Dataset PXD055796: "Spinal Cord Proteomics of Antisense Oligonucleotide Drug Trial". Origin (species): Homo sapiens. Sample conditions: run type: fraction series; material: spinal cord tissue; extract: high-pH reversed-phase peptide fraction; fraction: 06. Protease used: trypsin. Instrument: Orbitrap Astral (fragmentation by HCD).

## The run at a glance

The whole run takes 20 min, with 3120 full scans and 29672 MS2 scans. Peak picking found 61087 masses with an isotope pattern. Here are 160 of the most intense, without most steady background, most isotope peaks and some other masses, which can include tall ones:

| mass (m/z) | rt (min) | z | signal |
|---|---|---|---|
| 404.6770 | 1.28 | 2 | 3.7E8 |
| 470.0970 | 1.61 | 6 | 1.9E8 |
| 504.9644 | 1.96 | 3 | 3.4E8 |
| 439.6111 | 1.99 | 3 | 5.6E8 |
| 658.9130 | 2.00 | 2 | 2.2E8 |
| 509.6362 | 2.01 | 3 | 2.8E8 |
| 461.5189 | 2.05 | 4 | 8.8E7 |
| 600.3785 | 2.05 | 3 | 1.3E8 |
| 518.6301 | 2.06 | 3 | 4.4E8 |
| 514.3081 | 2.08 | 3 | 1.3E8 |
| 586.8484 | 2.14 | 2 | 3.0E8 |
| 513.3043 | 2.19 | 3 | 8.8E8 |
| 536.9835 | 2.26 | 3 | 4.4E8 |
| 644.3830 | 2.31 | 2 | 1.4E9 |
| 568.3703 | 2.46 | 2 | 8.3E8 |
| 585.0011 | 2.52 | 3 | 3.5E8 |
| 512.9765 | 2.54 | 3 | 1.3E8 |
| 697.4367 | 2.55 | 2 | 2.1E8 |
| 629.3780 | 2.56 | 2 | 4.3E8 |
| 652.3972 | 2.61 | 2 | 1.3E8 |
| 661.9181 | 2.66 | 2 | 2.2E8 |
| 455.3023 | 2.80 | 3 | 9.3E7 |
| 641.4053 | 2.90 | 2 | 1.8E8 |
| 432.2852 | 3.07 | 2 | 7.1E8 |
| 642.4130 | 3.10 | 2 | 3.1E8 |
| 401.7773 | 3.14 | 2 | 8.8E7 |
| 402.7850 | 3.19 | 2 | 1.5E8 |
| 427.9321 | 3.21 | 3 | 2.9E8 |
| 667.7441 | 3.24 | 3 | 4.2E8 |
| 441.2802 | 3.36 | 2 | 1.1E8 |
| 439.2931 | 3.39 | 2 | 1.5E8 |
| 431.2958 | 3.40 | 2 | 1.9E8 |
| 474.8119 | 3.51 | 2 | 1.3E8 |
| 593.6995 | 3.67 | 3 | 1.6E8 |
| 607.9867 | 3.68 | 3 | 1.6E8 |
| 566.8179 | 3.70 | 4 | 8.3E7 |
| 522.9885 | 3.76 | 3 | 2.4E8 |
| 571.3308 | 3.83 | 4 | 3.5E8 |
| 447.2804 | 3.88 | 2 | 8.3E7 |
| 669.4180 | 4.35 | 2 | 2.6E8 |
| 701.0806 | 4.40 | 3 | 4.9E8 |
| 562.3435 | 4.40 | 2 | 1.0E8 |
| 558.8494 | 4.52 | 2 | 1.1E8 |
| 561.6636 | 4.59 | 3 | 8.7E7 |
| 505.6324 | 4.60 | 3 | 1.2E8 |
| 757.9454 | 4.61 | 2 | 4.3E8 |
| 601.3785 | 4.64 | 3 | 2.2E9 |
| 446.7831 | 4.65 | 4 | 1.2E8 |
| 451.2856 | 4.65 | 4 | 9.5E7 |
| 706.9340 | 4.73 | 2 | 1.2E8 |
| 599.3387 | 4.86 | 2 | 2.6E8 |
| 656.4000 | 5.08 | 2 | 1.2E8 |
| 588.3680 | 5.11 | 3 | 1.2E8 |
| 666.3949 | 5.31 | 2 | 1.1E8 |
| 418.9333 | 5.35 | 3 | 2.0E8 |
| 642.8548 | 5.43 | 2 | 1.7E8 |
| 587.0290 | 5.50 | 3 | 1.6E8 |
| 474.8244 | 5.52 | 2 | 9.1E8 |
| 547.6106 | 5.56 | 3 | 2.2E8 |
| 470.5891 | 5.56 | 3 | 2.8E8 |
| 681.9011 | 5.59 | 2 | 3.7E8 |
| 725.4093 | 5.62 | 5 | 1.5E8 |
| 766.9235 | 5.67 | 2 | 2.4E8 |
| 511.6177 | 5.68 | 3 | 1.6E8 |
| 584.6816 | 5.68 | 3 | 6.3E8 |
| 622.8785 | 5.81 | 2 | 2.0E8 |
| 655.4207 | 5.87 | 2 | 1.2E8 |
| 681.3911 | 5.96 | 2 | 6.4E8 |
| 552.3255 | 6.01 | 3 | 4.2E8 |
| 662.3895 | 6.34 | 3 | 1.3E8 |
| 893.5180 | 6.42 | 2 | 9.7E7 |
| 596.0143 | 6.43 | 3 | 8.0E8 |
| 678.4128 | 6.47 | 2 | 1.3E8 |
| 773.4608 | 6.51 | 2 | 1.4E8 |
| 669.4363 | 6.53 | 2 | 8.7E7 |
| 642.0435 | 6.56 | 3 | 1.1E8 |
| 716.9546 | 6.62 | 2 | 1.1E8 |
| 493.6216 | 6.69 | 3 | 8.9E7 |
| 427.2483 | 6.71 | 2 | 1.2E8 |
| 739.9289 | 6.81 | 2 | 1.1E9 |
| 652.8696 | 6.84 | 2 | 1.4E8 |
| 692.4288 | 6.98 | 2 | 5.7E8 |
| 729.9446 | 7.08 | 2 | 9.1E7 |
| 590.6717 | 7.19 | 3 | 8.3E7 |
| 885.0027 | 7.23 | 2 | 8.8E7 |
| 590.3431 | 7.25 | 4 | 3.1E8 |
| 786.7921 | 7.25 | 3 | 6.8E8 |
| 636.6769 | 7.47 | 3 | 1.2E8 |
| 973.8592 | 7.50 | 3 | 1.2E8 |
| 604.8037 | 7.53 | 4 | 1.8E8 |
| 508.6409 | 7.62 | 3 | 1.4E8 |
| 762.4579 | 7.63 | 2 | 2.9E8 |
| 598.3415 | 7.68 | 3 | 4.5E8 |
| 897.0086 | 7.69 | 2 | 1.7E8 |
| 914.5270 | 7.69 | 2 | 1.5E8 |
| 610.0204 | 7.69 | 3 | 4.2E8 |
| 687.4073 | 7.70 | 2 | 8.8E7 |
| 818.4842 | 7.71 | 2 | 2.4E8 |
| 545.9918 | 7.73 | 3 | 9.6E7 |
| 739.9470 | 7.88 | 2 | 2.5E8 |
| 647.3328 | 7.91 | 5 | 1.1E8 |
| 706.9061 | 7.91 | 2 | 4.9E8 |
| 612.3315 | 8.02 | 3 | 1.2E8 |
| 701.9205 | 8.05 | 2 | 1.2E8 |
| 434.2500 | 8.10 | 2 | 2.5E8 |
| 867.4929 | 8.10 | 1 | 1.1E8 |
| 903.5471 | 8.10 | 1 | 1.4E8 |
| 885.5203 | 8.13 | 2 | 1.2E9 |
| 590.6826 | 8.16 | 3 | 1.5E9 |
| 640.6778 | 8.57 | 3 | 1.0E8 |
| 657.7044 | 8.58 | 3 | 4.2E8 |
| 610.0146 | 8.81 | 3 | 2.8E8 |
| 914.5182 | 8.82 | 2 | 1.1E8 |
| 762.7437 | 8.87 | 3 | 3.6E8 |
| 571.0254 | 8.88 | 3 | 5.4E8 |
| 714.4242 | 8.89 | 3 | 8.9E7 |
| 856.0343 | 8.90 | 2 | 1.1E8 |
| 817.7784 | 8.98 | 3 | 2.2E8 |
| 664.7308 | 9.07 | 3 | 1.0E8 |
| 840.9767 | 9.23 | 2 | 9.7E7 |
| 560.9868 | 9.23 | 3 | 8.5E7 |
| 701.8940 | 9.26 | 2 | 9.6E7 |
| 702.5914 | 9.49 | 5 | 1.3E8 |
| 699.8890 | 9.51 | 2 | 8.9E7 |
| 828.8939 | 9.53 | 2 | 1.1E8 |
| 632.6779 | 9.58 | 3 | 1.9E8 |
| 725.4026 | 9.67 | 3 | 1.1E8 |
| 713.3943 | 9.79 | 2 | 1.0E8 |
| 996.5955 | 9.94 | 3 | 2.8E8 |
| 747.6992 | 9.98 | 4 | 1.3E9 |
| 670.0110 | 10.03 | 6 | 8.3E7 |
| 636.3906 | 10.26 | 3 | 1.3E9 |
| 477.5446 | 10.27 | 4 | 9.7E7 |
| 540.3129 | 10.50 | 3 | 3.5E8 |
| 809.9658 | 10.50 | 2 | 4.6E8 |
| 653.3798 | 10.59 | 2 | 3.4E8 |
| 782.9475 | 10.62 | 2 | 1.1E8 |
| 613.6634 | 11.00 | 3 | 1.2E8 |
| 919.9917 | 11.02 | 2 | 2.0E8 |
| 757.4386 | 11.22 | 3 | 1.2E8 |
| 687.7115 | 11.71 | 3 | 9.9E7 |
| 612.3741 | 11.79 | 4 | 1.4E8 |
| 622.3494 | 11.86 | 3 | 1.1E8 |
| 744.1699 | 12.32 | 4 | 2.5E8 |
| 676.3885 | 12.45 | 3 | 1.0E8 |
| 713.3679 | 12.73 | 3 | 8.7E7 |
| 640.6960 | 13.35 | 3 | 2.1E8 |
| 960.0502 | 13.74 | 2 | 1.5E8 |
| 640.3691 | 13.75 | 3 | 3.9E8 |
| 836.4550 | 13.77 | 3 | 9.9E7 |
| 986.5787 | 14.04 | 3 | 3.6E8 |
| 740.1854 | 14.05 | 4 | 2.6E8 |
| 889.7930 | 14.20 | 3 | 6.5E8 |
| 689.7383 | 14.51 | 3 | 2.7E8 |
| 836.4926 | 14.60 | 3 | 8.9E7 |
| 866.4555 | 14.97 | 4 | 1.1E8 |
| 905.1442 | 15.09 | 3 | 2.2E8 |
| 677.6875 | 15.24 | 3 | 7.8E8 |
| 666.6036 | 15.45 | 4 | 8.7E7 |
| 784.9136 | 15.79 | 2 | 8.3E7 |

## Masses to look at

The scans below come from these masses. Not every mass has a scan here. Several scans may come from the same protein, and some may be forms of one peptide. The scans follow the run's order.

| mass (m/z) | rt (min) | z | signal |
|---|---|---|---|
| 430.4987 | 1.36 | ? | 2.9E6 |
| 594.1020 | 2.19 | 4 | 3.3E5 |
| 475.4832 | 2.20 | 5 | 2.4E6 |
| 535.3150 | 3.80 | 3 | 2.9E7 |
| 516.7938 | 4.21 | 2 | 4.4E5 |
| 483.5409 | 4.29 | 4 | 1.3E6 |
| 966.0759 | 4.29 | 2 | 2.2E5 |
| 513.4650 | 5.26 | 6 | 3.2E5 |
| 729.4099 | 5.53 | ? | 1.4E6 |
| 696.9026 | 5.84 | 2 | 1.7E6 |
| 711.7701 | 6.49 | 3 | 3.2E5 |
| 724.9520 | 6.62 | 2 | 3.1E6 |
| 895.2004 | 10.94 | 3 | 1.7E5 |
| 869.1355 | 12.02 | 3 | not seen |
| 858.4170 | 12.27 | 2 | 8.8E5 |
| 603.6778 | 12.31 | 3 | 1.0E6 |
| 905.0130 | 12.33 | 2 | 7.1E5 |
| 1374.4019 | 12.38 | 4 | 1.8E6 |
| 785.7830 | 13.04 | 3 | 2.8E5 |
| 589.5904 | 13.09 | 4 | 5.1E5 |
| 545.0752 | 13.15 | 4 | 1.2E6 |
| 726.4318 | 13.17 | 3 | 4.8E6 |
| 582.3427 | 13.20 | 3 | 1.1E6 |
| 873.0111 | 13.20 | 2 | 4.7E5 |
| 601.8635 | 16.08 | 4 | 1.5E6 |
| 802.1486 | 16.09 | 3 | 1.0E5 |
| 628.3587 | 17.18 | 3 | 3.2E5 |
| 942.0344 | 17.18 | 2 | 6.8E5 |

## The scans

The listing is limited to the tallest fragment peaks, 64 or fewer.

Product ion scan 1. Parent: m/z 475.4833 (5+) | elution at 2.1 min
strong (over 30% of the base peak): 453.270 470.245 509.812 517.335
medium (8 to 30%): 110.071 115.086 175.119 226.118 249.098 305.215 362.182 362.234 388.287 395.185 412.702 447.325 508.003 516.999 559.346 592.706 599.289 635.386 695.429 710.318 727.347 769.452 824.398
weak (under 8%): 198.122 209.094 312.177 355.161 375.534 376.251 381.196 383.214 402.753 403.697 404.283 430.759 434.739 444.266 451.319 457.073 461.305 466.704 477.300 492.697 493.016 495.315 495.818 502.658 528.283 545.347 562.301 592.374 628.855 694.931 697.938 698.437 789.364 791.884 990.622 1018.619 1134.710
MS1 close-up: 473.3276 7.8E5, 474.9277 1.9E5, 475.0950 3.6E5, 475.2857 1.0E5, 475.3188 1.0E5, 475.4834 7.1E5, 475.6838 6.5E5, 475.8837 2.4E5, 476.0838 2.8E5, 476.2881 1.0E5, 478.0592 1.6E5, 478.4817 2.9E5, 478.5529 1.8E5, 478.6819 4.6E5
Peptide call: [+304.2071]-RTEITIVK[+304.2071]PQESAHR
Posterior probability: 99%
Lower-ranked matches: none close
Protein: Septin-9 (SEPTIN9, Q9UHD8)
Assignments:
110.071 Imm-H
175.119 y(1)
198.122 int(PQ-CO)
226.118 int(PQ)
305.215 tag ion
312.177 y(2)
355.161 int(PQE)
383.214 y(3)
402.753 b(4)^2+
403.697 y(7)-H2O^2+
412.702 y(7)^2+
444.266 b(5)-H2O^2+
453.270 b(5)^2+
470.245 y(4)
509.812 b(6)^2+
517.335 b(8)^3+
559.346 b(7)^2+
592.374 b(10)^3+
592.706 b(10)^3+ M+1
599.289 y(5)
628.855 y(8)^2+
635.386 b(11)^3+
710.318 y(6)-NH3
727.347 y(6)
824.398 y(7)
990.622 a(6)
1018.619 b(6)

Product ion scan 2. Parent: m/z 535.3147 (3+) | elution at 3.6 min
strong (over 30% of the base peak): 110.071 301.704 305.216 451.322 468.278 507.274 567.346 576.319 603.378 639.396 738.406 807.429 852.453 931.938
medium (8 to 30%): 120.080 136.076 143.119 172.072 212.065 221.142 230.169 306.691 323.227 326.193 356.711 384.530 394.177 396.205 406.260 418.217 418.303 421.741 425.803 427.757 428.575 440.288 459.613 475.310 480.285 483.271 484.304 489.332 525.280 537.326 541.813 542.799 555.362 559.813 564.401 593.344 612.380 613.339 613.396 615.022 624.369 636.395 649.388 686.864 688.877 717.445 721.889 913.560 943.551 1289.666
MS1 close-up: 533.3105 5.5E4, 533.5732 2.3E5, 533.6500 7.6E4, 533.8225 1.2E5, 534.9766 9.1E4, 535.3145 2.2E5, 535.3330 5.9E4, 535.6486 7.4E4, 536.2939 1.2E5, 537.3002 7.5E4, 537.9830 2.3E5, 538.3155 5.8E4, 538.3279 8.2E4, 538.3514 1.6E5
Peptide call: [+304.2071]-YVGNNISTK[+304.2071]
Posterior probability: 99%
Lower-ranked matches: none close
Protein: Protein 4.2 (EPB42, P16452)
Assignments:
136.076 Imm-Y
305.216 tag ion
440.288 a(1)
451.322 y(1)
468.278 b(1)
567.346 b(2)
624.369 b(3)
639.396 y(3)
738.406 b(4)
852.453 b(5)

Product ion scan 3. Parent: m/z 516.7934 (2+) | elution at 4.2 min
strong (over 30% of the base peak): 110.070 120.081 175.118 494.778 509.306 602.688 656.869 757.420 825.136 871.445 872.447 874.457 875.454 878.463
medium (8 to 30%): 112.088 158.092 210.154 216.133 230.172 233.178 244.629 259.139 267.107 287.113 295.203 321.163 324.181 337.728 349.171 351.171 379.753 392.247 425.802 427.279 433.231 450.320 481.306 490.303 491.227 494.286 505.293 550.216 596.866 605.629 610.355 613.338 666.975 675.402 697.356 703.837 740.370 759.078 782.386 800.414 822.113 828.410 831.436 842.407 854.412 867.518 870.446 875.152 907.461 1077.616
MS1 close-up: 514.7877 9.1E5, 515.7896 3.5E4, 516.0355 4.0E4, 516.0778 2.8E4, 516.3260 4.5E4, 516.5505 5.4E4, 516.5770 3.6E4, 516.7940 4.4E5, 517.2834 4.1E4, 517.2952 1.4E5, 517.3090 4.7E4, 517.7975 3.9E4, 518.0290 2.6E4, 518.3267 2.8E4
Peptide call: not identified

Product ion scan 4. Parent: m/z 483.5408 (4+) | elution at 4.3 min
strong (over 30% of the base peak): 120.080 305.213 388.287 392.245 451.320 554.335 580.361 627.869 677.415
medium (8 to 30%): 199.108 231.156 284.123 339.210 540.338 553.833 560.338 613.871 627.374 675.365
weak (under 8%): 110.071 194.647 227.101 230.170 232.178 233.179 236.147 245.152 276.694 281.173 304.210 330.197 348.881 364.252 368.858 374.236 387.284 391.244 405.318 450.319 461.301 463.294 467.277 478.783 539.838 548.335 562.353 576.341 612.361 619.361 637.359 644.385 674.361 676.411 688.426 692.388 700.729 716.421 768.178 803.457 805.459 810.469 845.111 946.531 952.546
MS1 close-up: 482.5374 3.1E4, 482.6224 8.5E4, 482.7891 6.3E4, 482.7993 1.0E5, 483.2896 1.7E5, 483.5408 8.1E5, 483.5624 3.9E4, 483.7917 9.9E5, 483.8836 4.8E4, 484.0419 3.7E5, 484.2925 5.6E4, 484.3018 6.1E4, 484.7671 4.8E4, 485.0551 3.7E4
Peptide call: [+304.2071]-SPADK[+304.2071]FPEK[+304.2071]
Posterior probability: 99%
Lower-ranked matches: none close
Protein: Neurofilament heavy polypeptide (NEFH, P12036)
Assignments:
120.080 Imm-F
199.108 int(PE-CO)
227.101 int(PE)
284.123 int(PAD)
305.213 tag ion
339.210 y(3)^2+
364.252 a(1)
392.245 b(1)
451.320 y(1)
461.301 a(2)
548.335 int(DK[+304.2071])
554.335 b(5)^2+
560.338 b(3)
562.353 y(2)-H2O
580.361 y(2)
619.361 b(6)-NH3^2+
627.869 b(6)^2+
644.385 prec^3+
675.365 b(4)
677.415 y(3)
716.421 int(PADK[+304.2071])

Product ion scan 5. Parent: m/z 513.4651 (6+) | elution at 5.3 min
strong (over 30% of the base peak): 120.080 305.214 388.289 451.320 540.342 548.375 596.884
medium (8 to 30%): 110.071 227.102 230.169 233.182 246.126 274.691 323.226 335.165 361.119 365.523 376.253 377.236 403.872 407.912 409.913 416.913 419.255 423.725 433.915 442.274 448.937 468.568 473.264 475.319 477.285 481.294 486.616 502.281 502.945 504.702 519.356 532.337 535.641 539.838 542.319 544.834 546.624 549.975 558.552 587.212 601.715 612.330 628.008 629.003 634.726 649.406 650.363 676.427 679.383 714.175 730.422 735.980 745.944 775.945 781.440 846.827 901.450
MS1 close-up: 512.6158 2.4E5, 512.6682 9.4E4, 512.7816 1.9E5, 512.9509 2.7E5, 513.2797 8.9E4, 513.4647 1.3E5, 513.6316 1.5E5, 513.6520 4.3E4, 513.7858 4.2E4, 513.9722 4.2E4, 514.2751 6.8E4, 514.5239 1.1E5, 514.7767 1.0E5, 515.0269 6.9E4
Peptide call: [+304.2071]-AVGDK[+304.2071]LPEC[+57.0215]EAVC[+57.0215]GK[+304.2071]PK[+304.2071] as its M+1 isotope
Posterior probability: 99%
Lower-ranked matches: none close
Protein: Haptoglobin (HP, P00738) (or a close relative)
Assignments:
274.691 y(2)^2+
305.214 tag ion
361.119 int(C[+57.0215]EA)
376.253 b(1)
451.320 y(1)
475.319 b(2)
519.356 y(4)^2+
532.337 b(3)
540.342 b(5)^2+
548.375 y(2)
587.212 int(PEC[+57.0215]EA)
596.884 b(6)^2+
650.363 int(C[+57.0215]GK[+304.2071])
781.440 b(9)-NH3^2+

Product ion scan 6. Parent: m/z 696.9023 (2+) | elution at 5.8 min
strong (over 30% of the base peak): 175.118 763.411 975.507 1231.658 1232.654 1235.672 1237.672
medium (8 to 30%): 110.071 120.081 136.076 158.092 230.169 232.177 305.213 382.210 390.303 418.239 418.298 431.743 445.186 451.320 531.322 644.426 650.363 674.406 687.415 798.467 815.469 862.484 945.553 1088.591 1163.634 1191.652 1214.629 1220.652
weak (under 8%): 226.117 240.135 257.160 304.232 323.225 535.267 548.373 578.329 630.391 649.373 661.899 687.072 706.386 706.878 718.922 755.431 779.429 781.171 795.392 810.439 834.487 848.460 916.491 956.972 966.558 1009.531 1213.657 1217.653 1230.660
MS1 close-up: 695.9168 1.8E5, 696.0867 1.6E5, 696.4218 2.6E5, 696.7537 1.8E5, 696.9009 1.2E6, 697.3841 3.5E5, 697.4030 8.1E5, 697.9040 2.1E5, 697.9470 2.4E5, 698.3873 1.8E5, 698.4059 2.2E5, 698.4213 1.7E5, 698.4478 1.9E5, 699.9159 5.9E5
Peptide call: [+304.2071]-LC[+57.0215]QGVLGSVR
Posterior probability: 99%
Lower-ranked matches: none close
Protein: Rho guanine nucleotide exchange factor 40 (ARHGEF40, Q8TER5)
Assignments:
158.092 y(1)-NH3
175.118 y(1)
257.160 y(2)-NH3
305.213 tag ion
390.303 a(1)
418.239 y(4)
418.298 b(1)
445.186 int(C[+57.0215]QGV)
531.322 y(5)
578.329 b(2)
630.391 y(6)
687.415 y(7)
706.386 b(3)
763.411 b(4)
815.469 y(8)
834.487 a(5)
862.484 b(5)
975.507 y(9)

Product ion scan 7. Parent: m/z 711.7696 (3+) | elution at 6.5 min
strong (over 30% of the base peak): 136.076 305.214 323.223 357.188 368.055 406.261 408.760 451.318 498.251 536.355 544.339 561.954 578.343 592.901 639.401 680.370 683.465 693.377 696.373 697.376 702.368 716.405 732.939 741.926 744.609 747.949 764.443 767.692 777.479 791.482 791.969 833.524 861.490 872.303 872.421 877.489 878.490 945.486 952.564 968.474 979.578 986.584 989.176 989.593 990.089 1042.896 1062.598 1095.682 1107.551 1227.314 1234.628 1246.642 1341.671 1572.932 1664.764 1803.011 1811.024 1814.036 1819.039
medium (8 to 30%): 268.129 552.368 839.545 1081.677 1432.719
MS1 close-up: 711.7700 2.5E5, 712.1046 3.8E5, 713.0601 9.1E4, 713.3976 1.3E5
Peptide call: [+304.2071]-TTELEALK[+304.2071]STK[+304.2071]
Posterior probability: 90%
Lower-ranked matches: none close
Protein: Neurofilament heavy polypeptide (NEFH, P12036)
Assignments:
305.214 tag ion
406.261 b(1)
451.318 y(1)
536.355 y(4)^2+
552.368 y(2)
592.901 y(5)^2+
639.401 y(3)
747.949 b(8)^2+
791.482 b(9)^2+
878.490 b(5)
1062.598 b(7)

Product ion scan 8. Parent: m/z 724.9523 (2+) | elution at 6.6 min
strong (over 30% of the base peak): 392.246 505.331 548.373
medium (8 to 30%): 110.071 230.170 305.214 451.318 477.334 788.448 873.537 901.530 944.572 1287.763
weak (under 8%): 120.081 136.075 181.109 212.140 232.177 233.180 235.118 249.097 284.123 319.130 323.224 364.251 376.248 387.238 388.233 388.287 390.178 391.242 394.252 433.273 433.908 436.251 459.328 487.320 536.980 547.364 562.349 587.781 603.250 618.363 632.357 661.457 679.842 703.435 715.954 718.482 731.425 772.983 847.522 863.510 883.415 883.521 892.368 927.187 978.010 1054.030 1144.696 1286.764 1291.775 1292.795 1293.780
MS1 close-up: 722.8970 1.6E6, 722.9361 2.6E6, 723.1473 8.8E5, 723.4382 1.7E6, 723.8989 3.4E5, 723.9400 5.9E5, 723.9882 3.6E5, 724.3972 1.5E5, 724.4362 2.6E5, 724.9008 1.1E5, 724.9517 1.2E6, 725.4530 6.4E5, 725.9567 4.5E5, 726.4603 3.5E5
Peptide call: [+304.2071]-SLPEGLPK[+304.2071]
Posterior probability: 99%
Lower-ranked matches: none close
Protein: Neurofilament heavy polypeptide (NEFH, P12036)
Assignments:
284.123 int(PEG)
305.214 tag ion
364.251 a(1)
392.246 b(1)
451.318 y(1)
477.334 a(2)
487.320 b(2)-H2O
505.331 b(2)
548.373 y(2)
661.457 y(3)
703.435 a(4)
718.482 y(4)
731.425 b(4)
788.448 b(5)
847.522 y(5)
873.537 a(6)
883.521 b(6)-H2O
901.530 b(6)
944.572 y(6)

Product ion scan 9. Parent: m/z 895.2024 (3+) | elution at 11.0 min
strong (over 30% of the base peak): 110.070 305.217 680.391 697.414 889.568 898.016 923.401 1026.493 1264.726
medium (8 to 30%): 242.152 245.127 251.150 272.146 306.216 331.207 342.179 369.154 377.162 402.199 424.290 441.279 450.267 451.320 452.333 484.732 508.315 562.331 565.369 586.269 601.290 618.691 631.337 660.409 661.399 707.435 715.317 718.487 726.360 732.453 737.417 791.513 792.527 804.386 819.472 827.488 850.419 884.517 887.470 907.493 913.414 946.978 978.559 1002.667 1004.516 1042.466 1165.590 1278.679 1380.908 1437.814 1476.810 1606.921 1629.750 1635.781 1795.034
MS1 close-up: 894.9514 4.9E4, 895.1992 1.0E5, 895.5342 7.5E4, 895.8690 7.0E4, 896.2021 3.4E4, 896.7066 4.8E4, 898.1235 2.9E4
Peptide call: none found

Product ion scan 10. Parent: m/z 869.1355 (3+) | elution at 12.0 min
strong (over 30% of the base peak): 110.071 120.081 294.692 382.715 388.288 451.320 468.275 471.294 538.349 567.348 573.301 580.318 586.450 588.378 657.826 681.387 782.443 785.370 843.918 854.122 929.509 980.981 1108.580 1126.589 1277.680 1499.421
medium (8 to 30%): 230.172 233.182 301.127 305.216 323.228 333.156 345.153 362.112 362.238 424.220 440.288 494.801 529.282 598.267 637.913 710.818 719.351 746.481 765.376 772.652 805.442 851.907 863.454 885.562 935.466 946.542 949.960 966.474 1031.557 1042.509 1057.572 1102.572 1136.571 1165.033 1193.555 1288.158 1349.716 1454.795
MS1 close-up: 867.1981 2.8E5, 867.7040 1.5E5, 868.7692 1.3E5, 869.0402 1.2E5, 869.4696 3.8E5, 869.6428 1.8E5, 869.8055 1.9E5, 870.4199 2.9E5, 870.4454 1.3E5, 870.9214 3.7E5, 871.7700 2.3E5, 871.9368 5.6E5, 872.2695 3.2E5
Peptide call: [+304.2071]-YVNTFQSIAGLEENFHK[+304.2071]
Posterior probability: 99%
Lower-ranked matches: none close
Protein: Myc box-dependent-interacting protein 1 (BIN1, O00499)
Assignments:
110.071 Imm-H
120.081 Imm-F
294.692 y(2)^2+
305.216 tag ion
440.288 a(1)
451.320 y(1)
468.275 b(1)
567.348 b(2)
588.378 y(2)
681.387 b(3)
782.443 b(4)
863.454 prec-NH3^3+
929.509 b(5)
1057.572 b(6)
1126.589 b(7)-H2O
1277.680 y(8)

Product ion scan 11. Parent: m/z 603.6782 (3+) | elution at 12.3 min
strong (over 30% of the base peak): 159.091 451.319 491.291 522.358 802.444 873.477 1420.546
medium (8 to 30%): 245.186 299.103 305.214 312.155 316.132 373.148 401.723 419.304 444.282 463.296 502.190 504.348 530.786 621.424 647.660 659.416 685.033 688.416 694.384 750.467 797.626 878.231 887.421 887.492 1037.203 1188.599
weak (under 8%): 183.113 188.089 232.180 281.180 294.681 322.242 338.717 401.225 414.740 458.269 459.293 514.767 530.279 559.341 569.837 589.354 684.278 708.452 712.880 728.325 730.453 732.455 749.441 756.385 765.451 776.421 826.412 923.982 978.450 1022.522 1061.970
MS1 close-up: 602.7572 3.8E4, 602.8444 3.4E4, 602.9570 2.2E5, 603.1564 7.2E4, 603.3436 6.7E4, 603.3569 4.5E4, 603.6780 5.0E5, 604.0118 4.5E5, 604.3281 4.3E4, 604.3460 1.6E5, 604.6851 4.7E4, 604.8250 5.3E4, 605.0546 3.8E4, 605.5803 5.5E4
Peptide call: [+304.2071]-WPVDAWEVAK[+304.2071]
Posterior probability: 99%
Lower-ranked matches: none close
Protein: Uncharacterized protein CXorf38 (CXorf38, Q8TB03)
Assignments:
159.091 Imm-W
305.214 tag ion
312.155 int(PVD)
373.148 int(DAW)
451.319 y(1)
463.296 a(1)
491.291 b(1)
502.190 int(DAWE)
504.348 y(2)-H2O
522.358 y(2)
621.424 y(3)
659.416 a(3)
732.455 y(4)-H2O
750.467 y(4)
802.444 b(4)
873.477 b(5)
1188.599 b(7)

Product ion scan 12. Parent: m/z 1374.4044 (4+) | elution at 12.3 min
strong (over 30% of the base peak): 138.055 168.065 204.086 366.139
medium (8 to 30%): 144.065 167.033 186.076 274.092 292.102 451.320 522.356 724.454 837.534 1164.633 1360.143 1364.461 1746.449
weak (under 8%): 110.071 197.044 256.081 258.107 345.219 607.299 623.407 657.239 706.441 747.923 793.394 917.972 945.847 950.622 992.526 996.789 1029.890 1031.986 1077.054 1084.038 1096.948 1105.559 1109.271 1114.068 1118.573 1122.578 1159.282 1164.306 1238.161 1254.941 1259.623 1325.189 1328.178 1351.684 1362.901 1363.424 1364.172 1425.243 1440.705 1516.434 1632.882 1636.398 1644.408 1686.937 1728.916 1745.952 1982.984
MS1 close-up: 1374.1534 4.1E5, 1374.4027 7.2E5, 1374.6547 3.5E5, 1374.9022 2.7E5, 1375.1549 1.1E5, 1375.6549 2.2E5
Peptide call: [+304.2071]-MVSHHN[+2204.7724]LTTGATLINEQWLLTTAK[+304.2071] as its M+2 isotope
Posterior probability: 90%
Lower-ranked matches: none close
Protein: Haptoglobin (HP, P00738) (or a close relative)
Assignments:
110.071 Imm-H
138.055 ox HexNAc fragment
144.065 ox HexNAc fragment
168.065 ox HexNAc-2H2O
186.076 ox HexNAc-H2O
204.086 ox HexNAc
258.107 int(EQ)
274.092 ox NeuAc-H2O
292.102 ox NeuAc
366.139 ox HexHexNAc
451.320 y(1)
522.356 y(2)
623.407 y(3)
657.239 ox HexHexNAcNeuAc
706.441 y(4)-H2O
724.454 y(4)
837.534 y(5)
950.622 y(6)
1164.306 Y1^3+
1164.633 Y1^3+ M+1
1644.408 Y0^2+
1745.952 Y1^2+
1746.449 Y1^2+ M+1

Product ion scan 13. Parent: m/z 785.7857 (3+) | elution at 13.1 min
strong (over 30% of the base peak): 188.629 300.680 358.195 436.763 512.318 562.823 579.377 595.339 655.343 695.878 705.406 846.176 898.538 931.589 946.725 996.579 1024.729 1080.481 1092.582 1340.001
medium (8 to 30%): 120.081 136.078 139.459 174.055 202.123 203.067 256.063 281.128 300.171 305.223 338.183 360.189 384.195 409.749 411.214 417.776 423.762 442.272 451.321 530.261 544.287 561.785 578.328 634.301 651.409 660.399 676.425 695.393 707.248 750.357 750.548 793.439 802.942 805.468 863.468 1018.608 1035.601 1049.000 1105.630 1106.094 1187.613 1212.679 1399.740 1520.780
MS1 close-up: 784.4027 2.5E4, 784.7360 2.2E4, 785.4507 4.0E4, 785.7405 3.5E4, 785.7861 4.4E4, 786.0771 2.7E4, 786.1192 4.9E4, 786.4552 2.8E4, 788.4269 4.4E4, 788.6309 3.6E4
Peptide call: [+304.2071]-ITADLLSNGIDVYPQK[+304.2071]
Posterior probability: 90%
Lower-ranked matches: none close
Protein: Septin-9 (SEPTIN9, Q9UHD8)
Assignments:
136.078 Imm-Y
451.321 y(1)
579.377 y(2)
676.425 y(3)
705.406 b(4)
931.589 b(6)
1018.608 b(7)

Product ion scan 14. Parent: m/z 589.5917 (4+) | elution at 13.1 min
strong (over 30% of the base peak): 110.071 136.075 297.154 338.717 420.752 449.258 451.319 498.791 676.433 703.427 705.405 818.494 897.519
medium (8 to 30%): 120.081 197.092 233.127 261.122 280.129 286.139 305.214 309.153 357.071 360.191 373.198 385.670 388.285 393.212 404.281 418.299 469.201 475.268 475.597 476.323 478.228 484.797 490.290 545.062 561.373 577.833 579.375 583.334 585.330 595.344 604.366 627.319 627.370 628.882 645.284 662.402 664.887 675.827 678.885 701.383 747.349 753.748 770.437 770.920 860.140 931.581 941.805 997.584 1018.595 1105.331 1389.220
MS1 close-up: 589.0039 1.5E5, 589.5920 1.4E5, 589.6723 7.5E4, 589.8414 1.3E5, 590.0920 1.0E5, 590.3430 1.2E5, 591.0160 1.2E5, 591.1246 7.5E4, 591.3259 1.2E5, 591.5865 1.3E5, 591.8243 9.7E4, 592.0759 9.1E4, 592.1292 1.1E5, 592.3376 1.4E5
Same neutral mass as scan 13, in a different charge state and at about the same time. Shared peaks include that scan's b(4), b(6), b(7), y(1), y(2) and y(3).
Peptide call: [+304.2071]-ITADLLSNGIDVYPQK[+304.2071]
Posterior probability: 99%
Lower-ranked matches: none close
Protein: Septin-9 (SEPTIN9, Q9UHD8)
Assignments:
136.075 Imm-Y
286.139 int(GID)
305.214 tag ion
338.717 y(3)^2+
360.191 int(VYP)
418.299 b(1)
451.319 y(1)
579.375 y(2)
585.330 prec-NH3^4+
676.433 y(3)
705.405 b(4)
818.494 b(5)
931.581 b(6)
1018.595 b(7)

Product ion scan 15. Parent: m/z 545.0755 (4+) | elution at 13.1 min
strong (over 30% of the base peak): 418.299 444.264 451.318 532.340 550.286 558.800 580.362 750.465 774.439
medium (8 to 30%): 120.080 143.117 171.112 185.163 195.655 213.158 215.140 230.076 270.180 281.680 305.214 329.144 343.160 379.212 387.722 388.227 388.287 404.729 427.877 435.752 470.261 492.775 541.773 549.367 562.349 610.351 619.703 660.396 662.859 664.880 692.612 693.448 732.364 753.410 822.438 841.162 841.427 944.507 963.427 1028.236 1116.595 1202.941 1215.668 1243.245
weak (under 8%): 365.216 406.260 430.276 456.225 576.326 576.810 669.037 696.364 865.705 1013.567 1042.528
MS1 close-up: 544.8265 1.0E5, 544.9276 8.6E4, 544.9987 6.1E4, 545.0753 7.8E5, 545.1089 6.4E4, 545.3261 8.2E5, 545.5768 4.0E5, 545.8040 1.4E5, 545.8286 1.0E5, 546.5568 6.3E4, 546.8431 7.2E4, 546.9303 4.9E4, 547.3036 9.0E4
Peptide call: [+304.2071]-LNQNLNDVLVGLEK[+304.2071]
Posterior probability: 99%
Lower-ranked matches: none close
Protein: Myc box-dependent-interacting protein 1 (BIN1, O00499)
Assignments:
270.180 int(LVG)
281.680 y(2)-H2O^2+
305.214 tag ion
329.144 int(NDV)
343.160 int(LND)
418.299 b(1)
451.318 y(1)
532.340 b(2)
562.349 y(2)-H2O
580.362 y(2)
660.396 b(3)
693.448 y(3)
750.465 y(4)
774.439 b(4)
1116.595 b(7)
1215.668 b(8)

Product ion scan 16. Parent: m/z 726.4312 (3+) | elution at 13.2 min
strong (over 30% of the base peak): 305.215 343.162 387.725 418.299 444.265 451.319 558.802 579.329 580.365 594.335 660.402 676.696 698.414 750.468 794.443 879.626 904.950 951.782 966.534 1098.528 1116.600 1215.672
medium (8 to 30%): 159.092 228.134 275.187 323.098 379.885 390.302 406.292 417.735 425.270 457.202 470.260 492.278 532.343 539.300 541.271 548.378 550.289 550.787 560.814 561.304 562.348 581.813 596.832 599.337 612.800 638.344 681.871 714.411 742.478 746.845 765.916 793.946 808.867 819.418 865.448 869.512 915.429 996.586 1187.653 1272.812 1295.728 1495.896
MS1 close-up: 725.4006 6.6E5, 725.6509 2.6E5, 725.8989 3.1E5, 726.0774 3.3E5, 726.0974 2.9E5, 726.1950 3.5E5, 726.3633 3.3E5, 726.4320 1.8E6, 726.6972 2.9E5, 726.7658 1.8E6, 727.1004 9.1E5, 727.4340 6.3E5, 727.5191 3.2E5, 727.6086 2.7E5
The same neutral mass as scan 15, in a different charge state and at about the same time. The peaks in common include that scan's b(1), b(2), b(3), b(7), b(8), y(1), y(2) and y(4).
Peptide call: [+304.2071]-LNQNLNDVLVGLEK[+304.2071]
Posterior probability: 99%
Lower-ranked matches: none close
Protein: Myc box-dependent-interacting protein 1 (BIN1, O00499)
Assignments:
305.215 tag ion
343.162 int(LND)
390.302 a(1)
418.299 b(1)
425.270 y(5)^2+
451.319 y(1)
457.202 int(NLND)
532.343 b(2)
562.348 y(2)-H2O
580.365 y(2)
660.402 b(3)
750.468 y(4)
869.512 b(5)-H2O
1116.600 b(7)
1215.672 b(8)

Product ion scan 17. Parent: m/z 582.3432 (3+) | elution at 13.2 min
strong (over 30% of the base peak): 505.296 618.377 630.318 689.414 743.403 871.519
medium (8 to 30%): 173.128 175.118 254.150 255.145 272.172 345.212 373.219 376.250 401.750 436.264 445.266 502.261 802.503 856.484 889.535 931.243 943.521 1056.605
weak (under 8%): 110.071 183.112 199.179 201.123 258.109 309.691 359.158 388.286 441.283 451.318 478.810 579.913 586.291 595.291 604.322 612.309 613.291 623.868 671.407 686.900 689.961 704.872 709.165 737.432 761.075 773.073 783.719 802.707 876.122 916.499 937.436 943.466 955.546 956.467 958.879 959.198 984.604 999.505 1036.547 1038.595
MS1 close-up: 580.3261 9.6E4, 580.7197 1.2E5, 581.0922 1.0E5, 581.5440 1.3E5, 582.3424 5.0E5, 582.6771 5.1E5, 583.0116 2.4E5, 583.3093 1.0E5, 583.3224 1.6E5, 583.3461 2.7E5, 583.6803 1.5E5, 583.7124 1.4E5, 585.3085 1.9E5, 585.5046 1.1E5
Peptide call: [+304.2071]-AELALSLLQETPR
Posterior probability: 99%
Lower-ranked matches: none close
Protein: E3 ubiquitin-protein ligase RNF31 (RNF31, Q96EP0)
Assignments:
173.128 int(LS-CO)
175.118 y(1)
183.112 int(LS-H2O)
201.123 int(LS)
255.145 y(2)-NH3
258.109 int(QE)
272.172 y(2)
359.158 int(QET)
373.219 y(3)
376.250 b(1)
502.261 y(4)
505.296 b(2)
612.309 y(5)-H2O
613.291 y(5)-NH3
618.377 b(3)
630.318 y(5)
671.407 b(4)-H2O
689.414 b(4)
743.403 y(6)
802.503 b(5)
856.484 y(7)
871.519 b(6)-H2O
889.535 b(6)
943.521 y(8)
984.604 b(7)-H2O
1038.595 y(9)-H2O
1056.605 y(9)

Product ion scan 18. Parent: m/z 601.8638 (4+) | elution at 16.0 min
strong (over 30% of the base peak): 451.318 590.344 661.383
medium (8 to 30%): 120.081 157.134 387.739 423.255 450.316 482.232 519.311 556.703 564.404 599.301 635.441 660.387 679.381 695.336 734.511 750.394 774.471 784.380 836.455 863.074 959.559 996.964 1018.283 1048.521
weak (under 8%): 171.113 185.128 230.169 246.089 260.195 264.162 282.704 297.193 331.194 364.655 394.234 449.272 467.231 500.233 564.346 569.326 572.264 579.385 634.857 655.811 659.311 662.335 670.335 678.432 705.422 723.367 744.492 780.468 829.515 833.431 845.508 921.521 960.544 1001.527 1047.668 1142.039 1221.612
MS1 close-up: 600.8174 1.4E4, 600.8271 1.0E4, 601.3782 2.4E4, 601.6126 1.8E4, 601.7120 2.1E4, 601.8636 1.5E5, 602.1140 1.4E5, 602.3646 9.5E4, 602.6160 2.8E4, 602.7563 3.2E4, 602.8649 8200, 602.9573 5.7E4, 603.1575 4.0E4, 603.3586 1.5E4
Peptide call: [+304.2071]-DVAAIAGGLVDAEALVALK[+304.2071]
Posterior probability: 99%
Lower-ranked matches: none close
Protein: NADH-ubiquinone oxidoreductase 75 kDa subunit, mitochondrial (NDUFS1, P28331)
Assignments:
157.134 int(AI-CO)
171.113 int(VA)
185.128 int(AI)
282.704 y(2)^2+
451.318 y(1)
519.311 b(2)
564.404 y(2)
590.344 b(3)
635.441 y(3)
661.383 b(4)
734.511 y(4)
774.471 b(5)
780.468 y(13)^2+
845.508 b(6)
959.559 b(8)
1047.668 y(7)

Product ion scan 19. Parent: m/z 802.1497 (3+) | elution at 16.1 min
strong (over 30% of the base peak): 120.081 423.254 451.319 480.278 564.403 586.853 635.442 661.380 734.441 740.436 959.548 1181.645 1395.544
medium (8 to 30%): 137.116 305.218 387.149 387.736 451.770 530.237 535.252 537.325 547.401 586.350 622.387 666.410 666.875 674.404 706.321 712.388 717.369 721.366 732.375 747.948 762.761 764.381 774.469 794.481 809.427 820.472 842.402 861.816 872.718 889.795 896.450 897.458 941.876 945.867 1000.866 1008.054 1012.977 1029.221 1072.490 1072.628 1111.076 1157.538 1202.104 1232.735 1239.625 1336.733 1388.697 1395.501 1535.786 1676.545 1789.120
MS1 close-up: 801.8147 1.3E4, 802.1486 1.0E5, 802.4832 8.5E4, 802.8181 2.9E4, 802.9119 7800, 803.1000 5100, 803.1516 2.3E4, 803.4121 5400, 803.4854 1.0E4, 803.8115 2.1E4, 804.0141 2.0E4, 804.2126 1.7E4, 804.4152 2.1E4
The same neutral mass as scan 18, at another charge and at about the same time. Recurring here: scan 18's b(4), b(5), b(8), y(1), y(2) and y(3).
Peptide call: [+304.2071]-DVAAIAGGLVDAEALVALK[+304.2071]
Posterior probability: 90%
Lower-ranked matches: none close
Protein: NADH-ubiquinone oxidoreductase 75 kDa subunit, mitochondrial (NDUFS1, P28331)
Assignments:
387.149 int(DAEA)
451.319 y(1)
564.403 y(2)
635.442 y(3)
661.380 b(4)
774.469 b(5)
959.548 b(8)
1072.628 b(9)

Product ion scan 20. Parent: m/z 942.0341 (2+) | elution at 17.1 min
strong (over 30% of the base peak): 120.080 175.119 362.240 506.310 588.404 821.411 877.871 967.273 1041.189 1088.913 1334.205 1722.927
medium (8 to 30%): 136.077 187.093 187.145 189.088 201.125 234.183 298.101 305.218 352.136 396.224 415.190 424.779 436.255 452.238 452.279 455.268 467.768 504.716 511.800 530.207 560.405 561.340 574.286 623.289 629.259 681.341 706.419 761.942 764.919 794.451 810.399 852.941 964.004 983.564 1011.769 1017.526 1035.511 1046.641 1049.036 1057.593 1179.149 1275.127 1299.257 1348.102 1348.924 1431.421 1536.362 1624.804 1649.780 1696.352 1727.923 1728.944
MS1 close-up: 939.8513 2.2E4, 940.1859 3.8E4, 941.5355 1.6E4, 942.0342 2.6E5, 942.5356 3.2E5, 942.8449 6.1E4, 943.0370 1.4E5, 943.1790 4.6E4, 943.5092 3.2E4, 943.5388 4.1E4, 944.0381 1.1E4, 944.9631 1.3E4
Peptide call: [+304.2071]-GLLLFVDEADAFLR
Posterior probability: 90%
Lower-ranked matches: none close
Protein: ATPase family AAA domain-containing protein 3A (ATAD3A, Q9NVI7) (or a close relative)
Assignments:
120.080 Imm-F
175.119 y(1)
362.240 b(1)
506.310 y(4)
560.405 a(3)
588.404 b(3)
821.411 y(7)
1035.511 y(9)

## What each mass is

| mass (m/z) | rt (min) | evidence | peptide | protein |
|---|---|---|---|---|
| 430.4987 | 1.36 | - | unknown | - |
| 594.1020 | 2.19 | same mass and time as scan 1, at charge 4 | [+304.2071]-RTEITIVK[+304.2071]PQESAHR | SEPTIN9 |
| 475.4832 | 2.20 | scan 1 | [+304.2071]-RTEITIVK[+304.2071]PQESAHR | SEPTIN9 |
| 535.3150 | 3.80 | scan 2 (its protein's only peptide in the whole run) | [+304.2071]-YVGNNISTK[+304.2071] | EPB42 (rests on one peptide) |
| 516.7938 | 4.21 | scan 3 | unknown | - |
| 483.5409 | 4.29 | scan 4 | [+304.2071]-SPADK[+304.2071]FPEK[+304.2071] | NEFH |
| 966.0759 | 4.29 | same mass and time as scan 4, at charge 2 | [+304.2071]-SPADK[+304.2071]FPEK[+304.2071] | NEFH |
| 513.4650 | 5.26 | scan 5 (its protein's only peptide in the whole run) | [+304.2071]-AVGDK[+304.2071]LPEC[+57.0215]EAVC[+57.0215]GK[+304.2071]PK[+304.2071] as its M+1 isotope | HP (or a close relative) (rests on one peptide) |
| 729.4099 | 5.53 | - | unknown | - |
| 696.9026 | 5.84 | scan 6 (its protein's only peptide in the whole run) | [+304.2071]-LC[+57.0215]QGVLGSVR | ARHGEF40 (rests on one peptide) |
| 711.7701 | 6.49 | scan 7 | [+304.2071]-TTELEALK[+304.2071]STK[+304.2071] | NEFH |
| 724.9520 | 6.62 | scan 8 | [+304.2071]-SLPEGLPK[+304.2071] | NEFH |
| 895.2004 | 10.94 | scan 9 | unknown | - |
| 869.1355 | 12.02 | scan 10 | [+304.2071]-YVNTFQSIAGLEENFHK[+304.2071] | BIN1 |
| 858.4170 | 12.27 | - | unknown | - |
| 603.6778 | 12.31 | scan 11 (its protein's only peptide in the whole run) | [+304.2071]-WPVDAWEVAK[+304.2071] | CXorf38 (rests on one peptide) |
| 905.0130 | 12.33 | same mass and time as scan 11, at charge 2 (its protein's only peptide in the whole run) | [+304.2071]-WPVDAWEVAK[+304.2071] | CXorf38 (rests on one peptide) |
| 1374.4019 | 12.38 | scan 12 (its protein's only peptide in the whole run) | [+304.2071]-MVSHHN[+2204.7724]LTTGATLINEQWLLTTAK[+304.2071] as its M+2 isotope | HP (or a close relative) (rests on one peptide) |
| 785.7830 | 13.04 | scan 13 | [+304.2071]-ITADLLSNGIDVYPQK[+304.2071] | SEPTIN9 |
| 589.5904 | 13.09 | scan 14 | [+304.2071]-ITADLLSNGIDVYPQK[+304.2071] | SEPTIN9 |
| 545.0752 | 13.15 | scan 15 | [+304.2071]-LNQNLNDVLVGLEK[+304.2071] | BIN1 |
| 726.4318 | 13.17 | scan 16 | [+304.2071]-LNQNLNDVLVGLEK[+304.2071] | BIN1 |
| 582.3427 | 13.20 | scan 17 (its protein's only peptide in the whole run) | [+304.2071]-AELALSLLQETPR | RNF31 (rests on one peptide) |
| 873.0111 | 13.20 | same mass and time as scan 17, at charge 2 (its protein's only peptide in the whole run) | [+304.2071]-AELALSLLQETPR | RNF31 (rests on one peptide) |
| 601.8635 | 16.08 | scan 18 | [+304.2071]-DVAAIAGGLVDAEALVALK[+304.2071] | NDUFS1 |
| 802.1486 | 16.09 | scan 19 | [+304.2071]-DVAAIAGGLVDAEALVALK[+304.2071] | NDUFS1 |
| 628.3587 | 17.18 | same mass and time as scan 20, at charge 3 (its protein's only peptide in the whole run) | [+304.2071]-GLLLFVDEADAFLR | ATAD3A (or a close relative) (rests on one peptide) |
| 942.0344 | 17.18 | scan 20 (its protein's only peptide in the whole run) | [+304.2071]-GLLLFVDEADAFLR | ATAD3A (or a close relative) (rests on one peptide) |

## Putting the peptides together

- Scans 1, 13 and 14: 2 peptides of Septin-9 (SEPTIN9, Q9UHD8). These scans cover residues 149-163 and 461-476 of its 586 residues.
- Scans 4, 7 and 8: 3 peptides of Neurofilament heavy polypeptide (NEFH, P12036). These scans cover residues 329-339, 421-428 and 776-784 of its 1020 residues.
- Scans 5 and 12: 2 peptides of Haptoglobin (HP, P00738). These scans cover residues 137-153 and 179-202 of its 406 residues. Each could also come from a close relative.
- Scans 10, 15 and 16: 2 peptides of Myc box-dependent-interacting protein 1 (BIN1, O00499). These scans cover residues 238-254 and 259-272 of its 593 residues.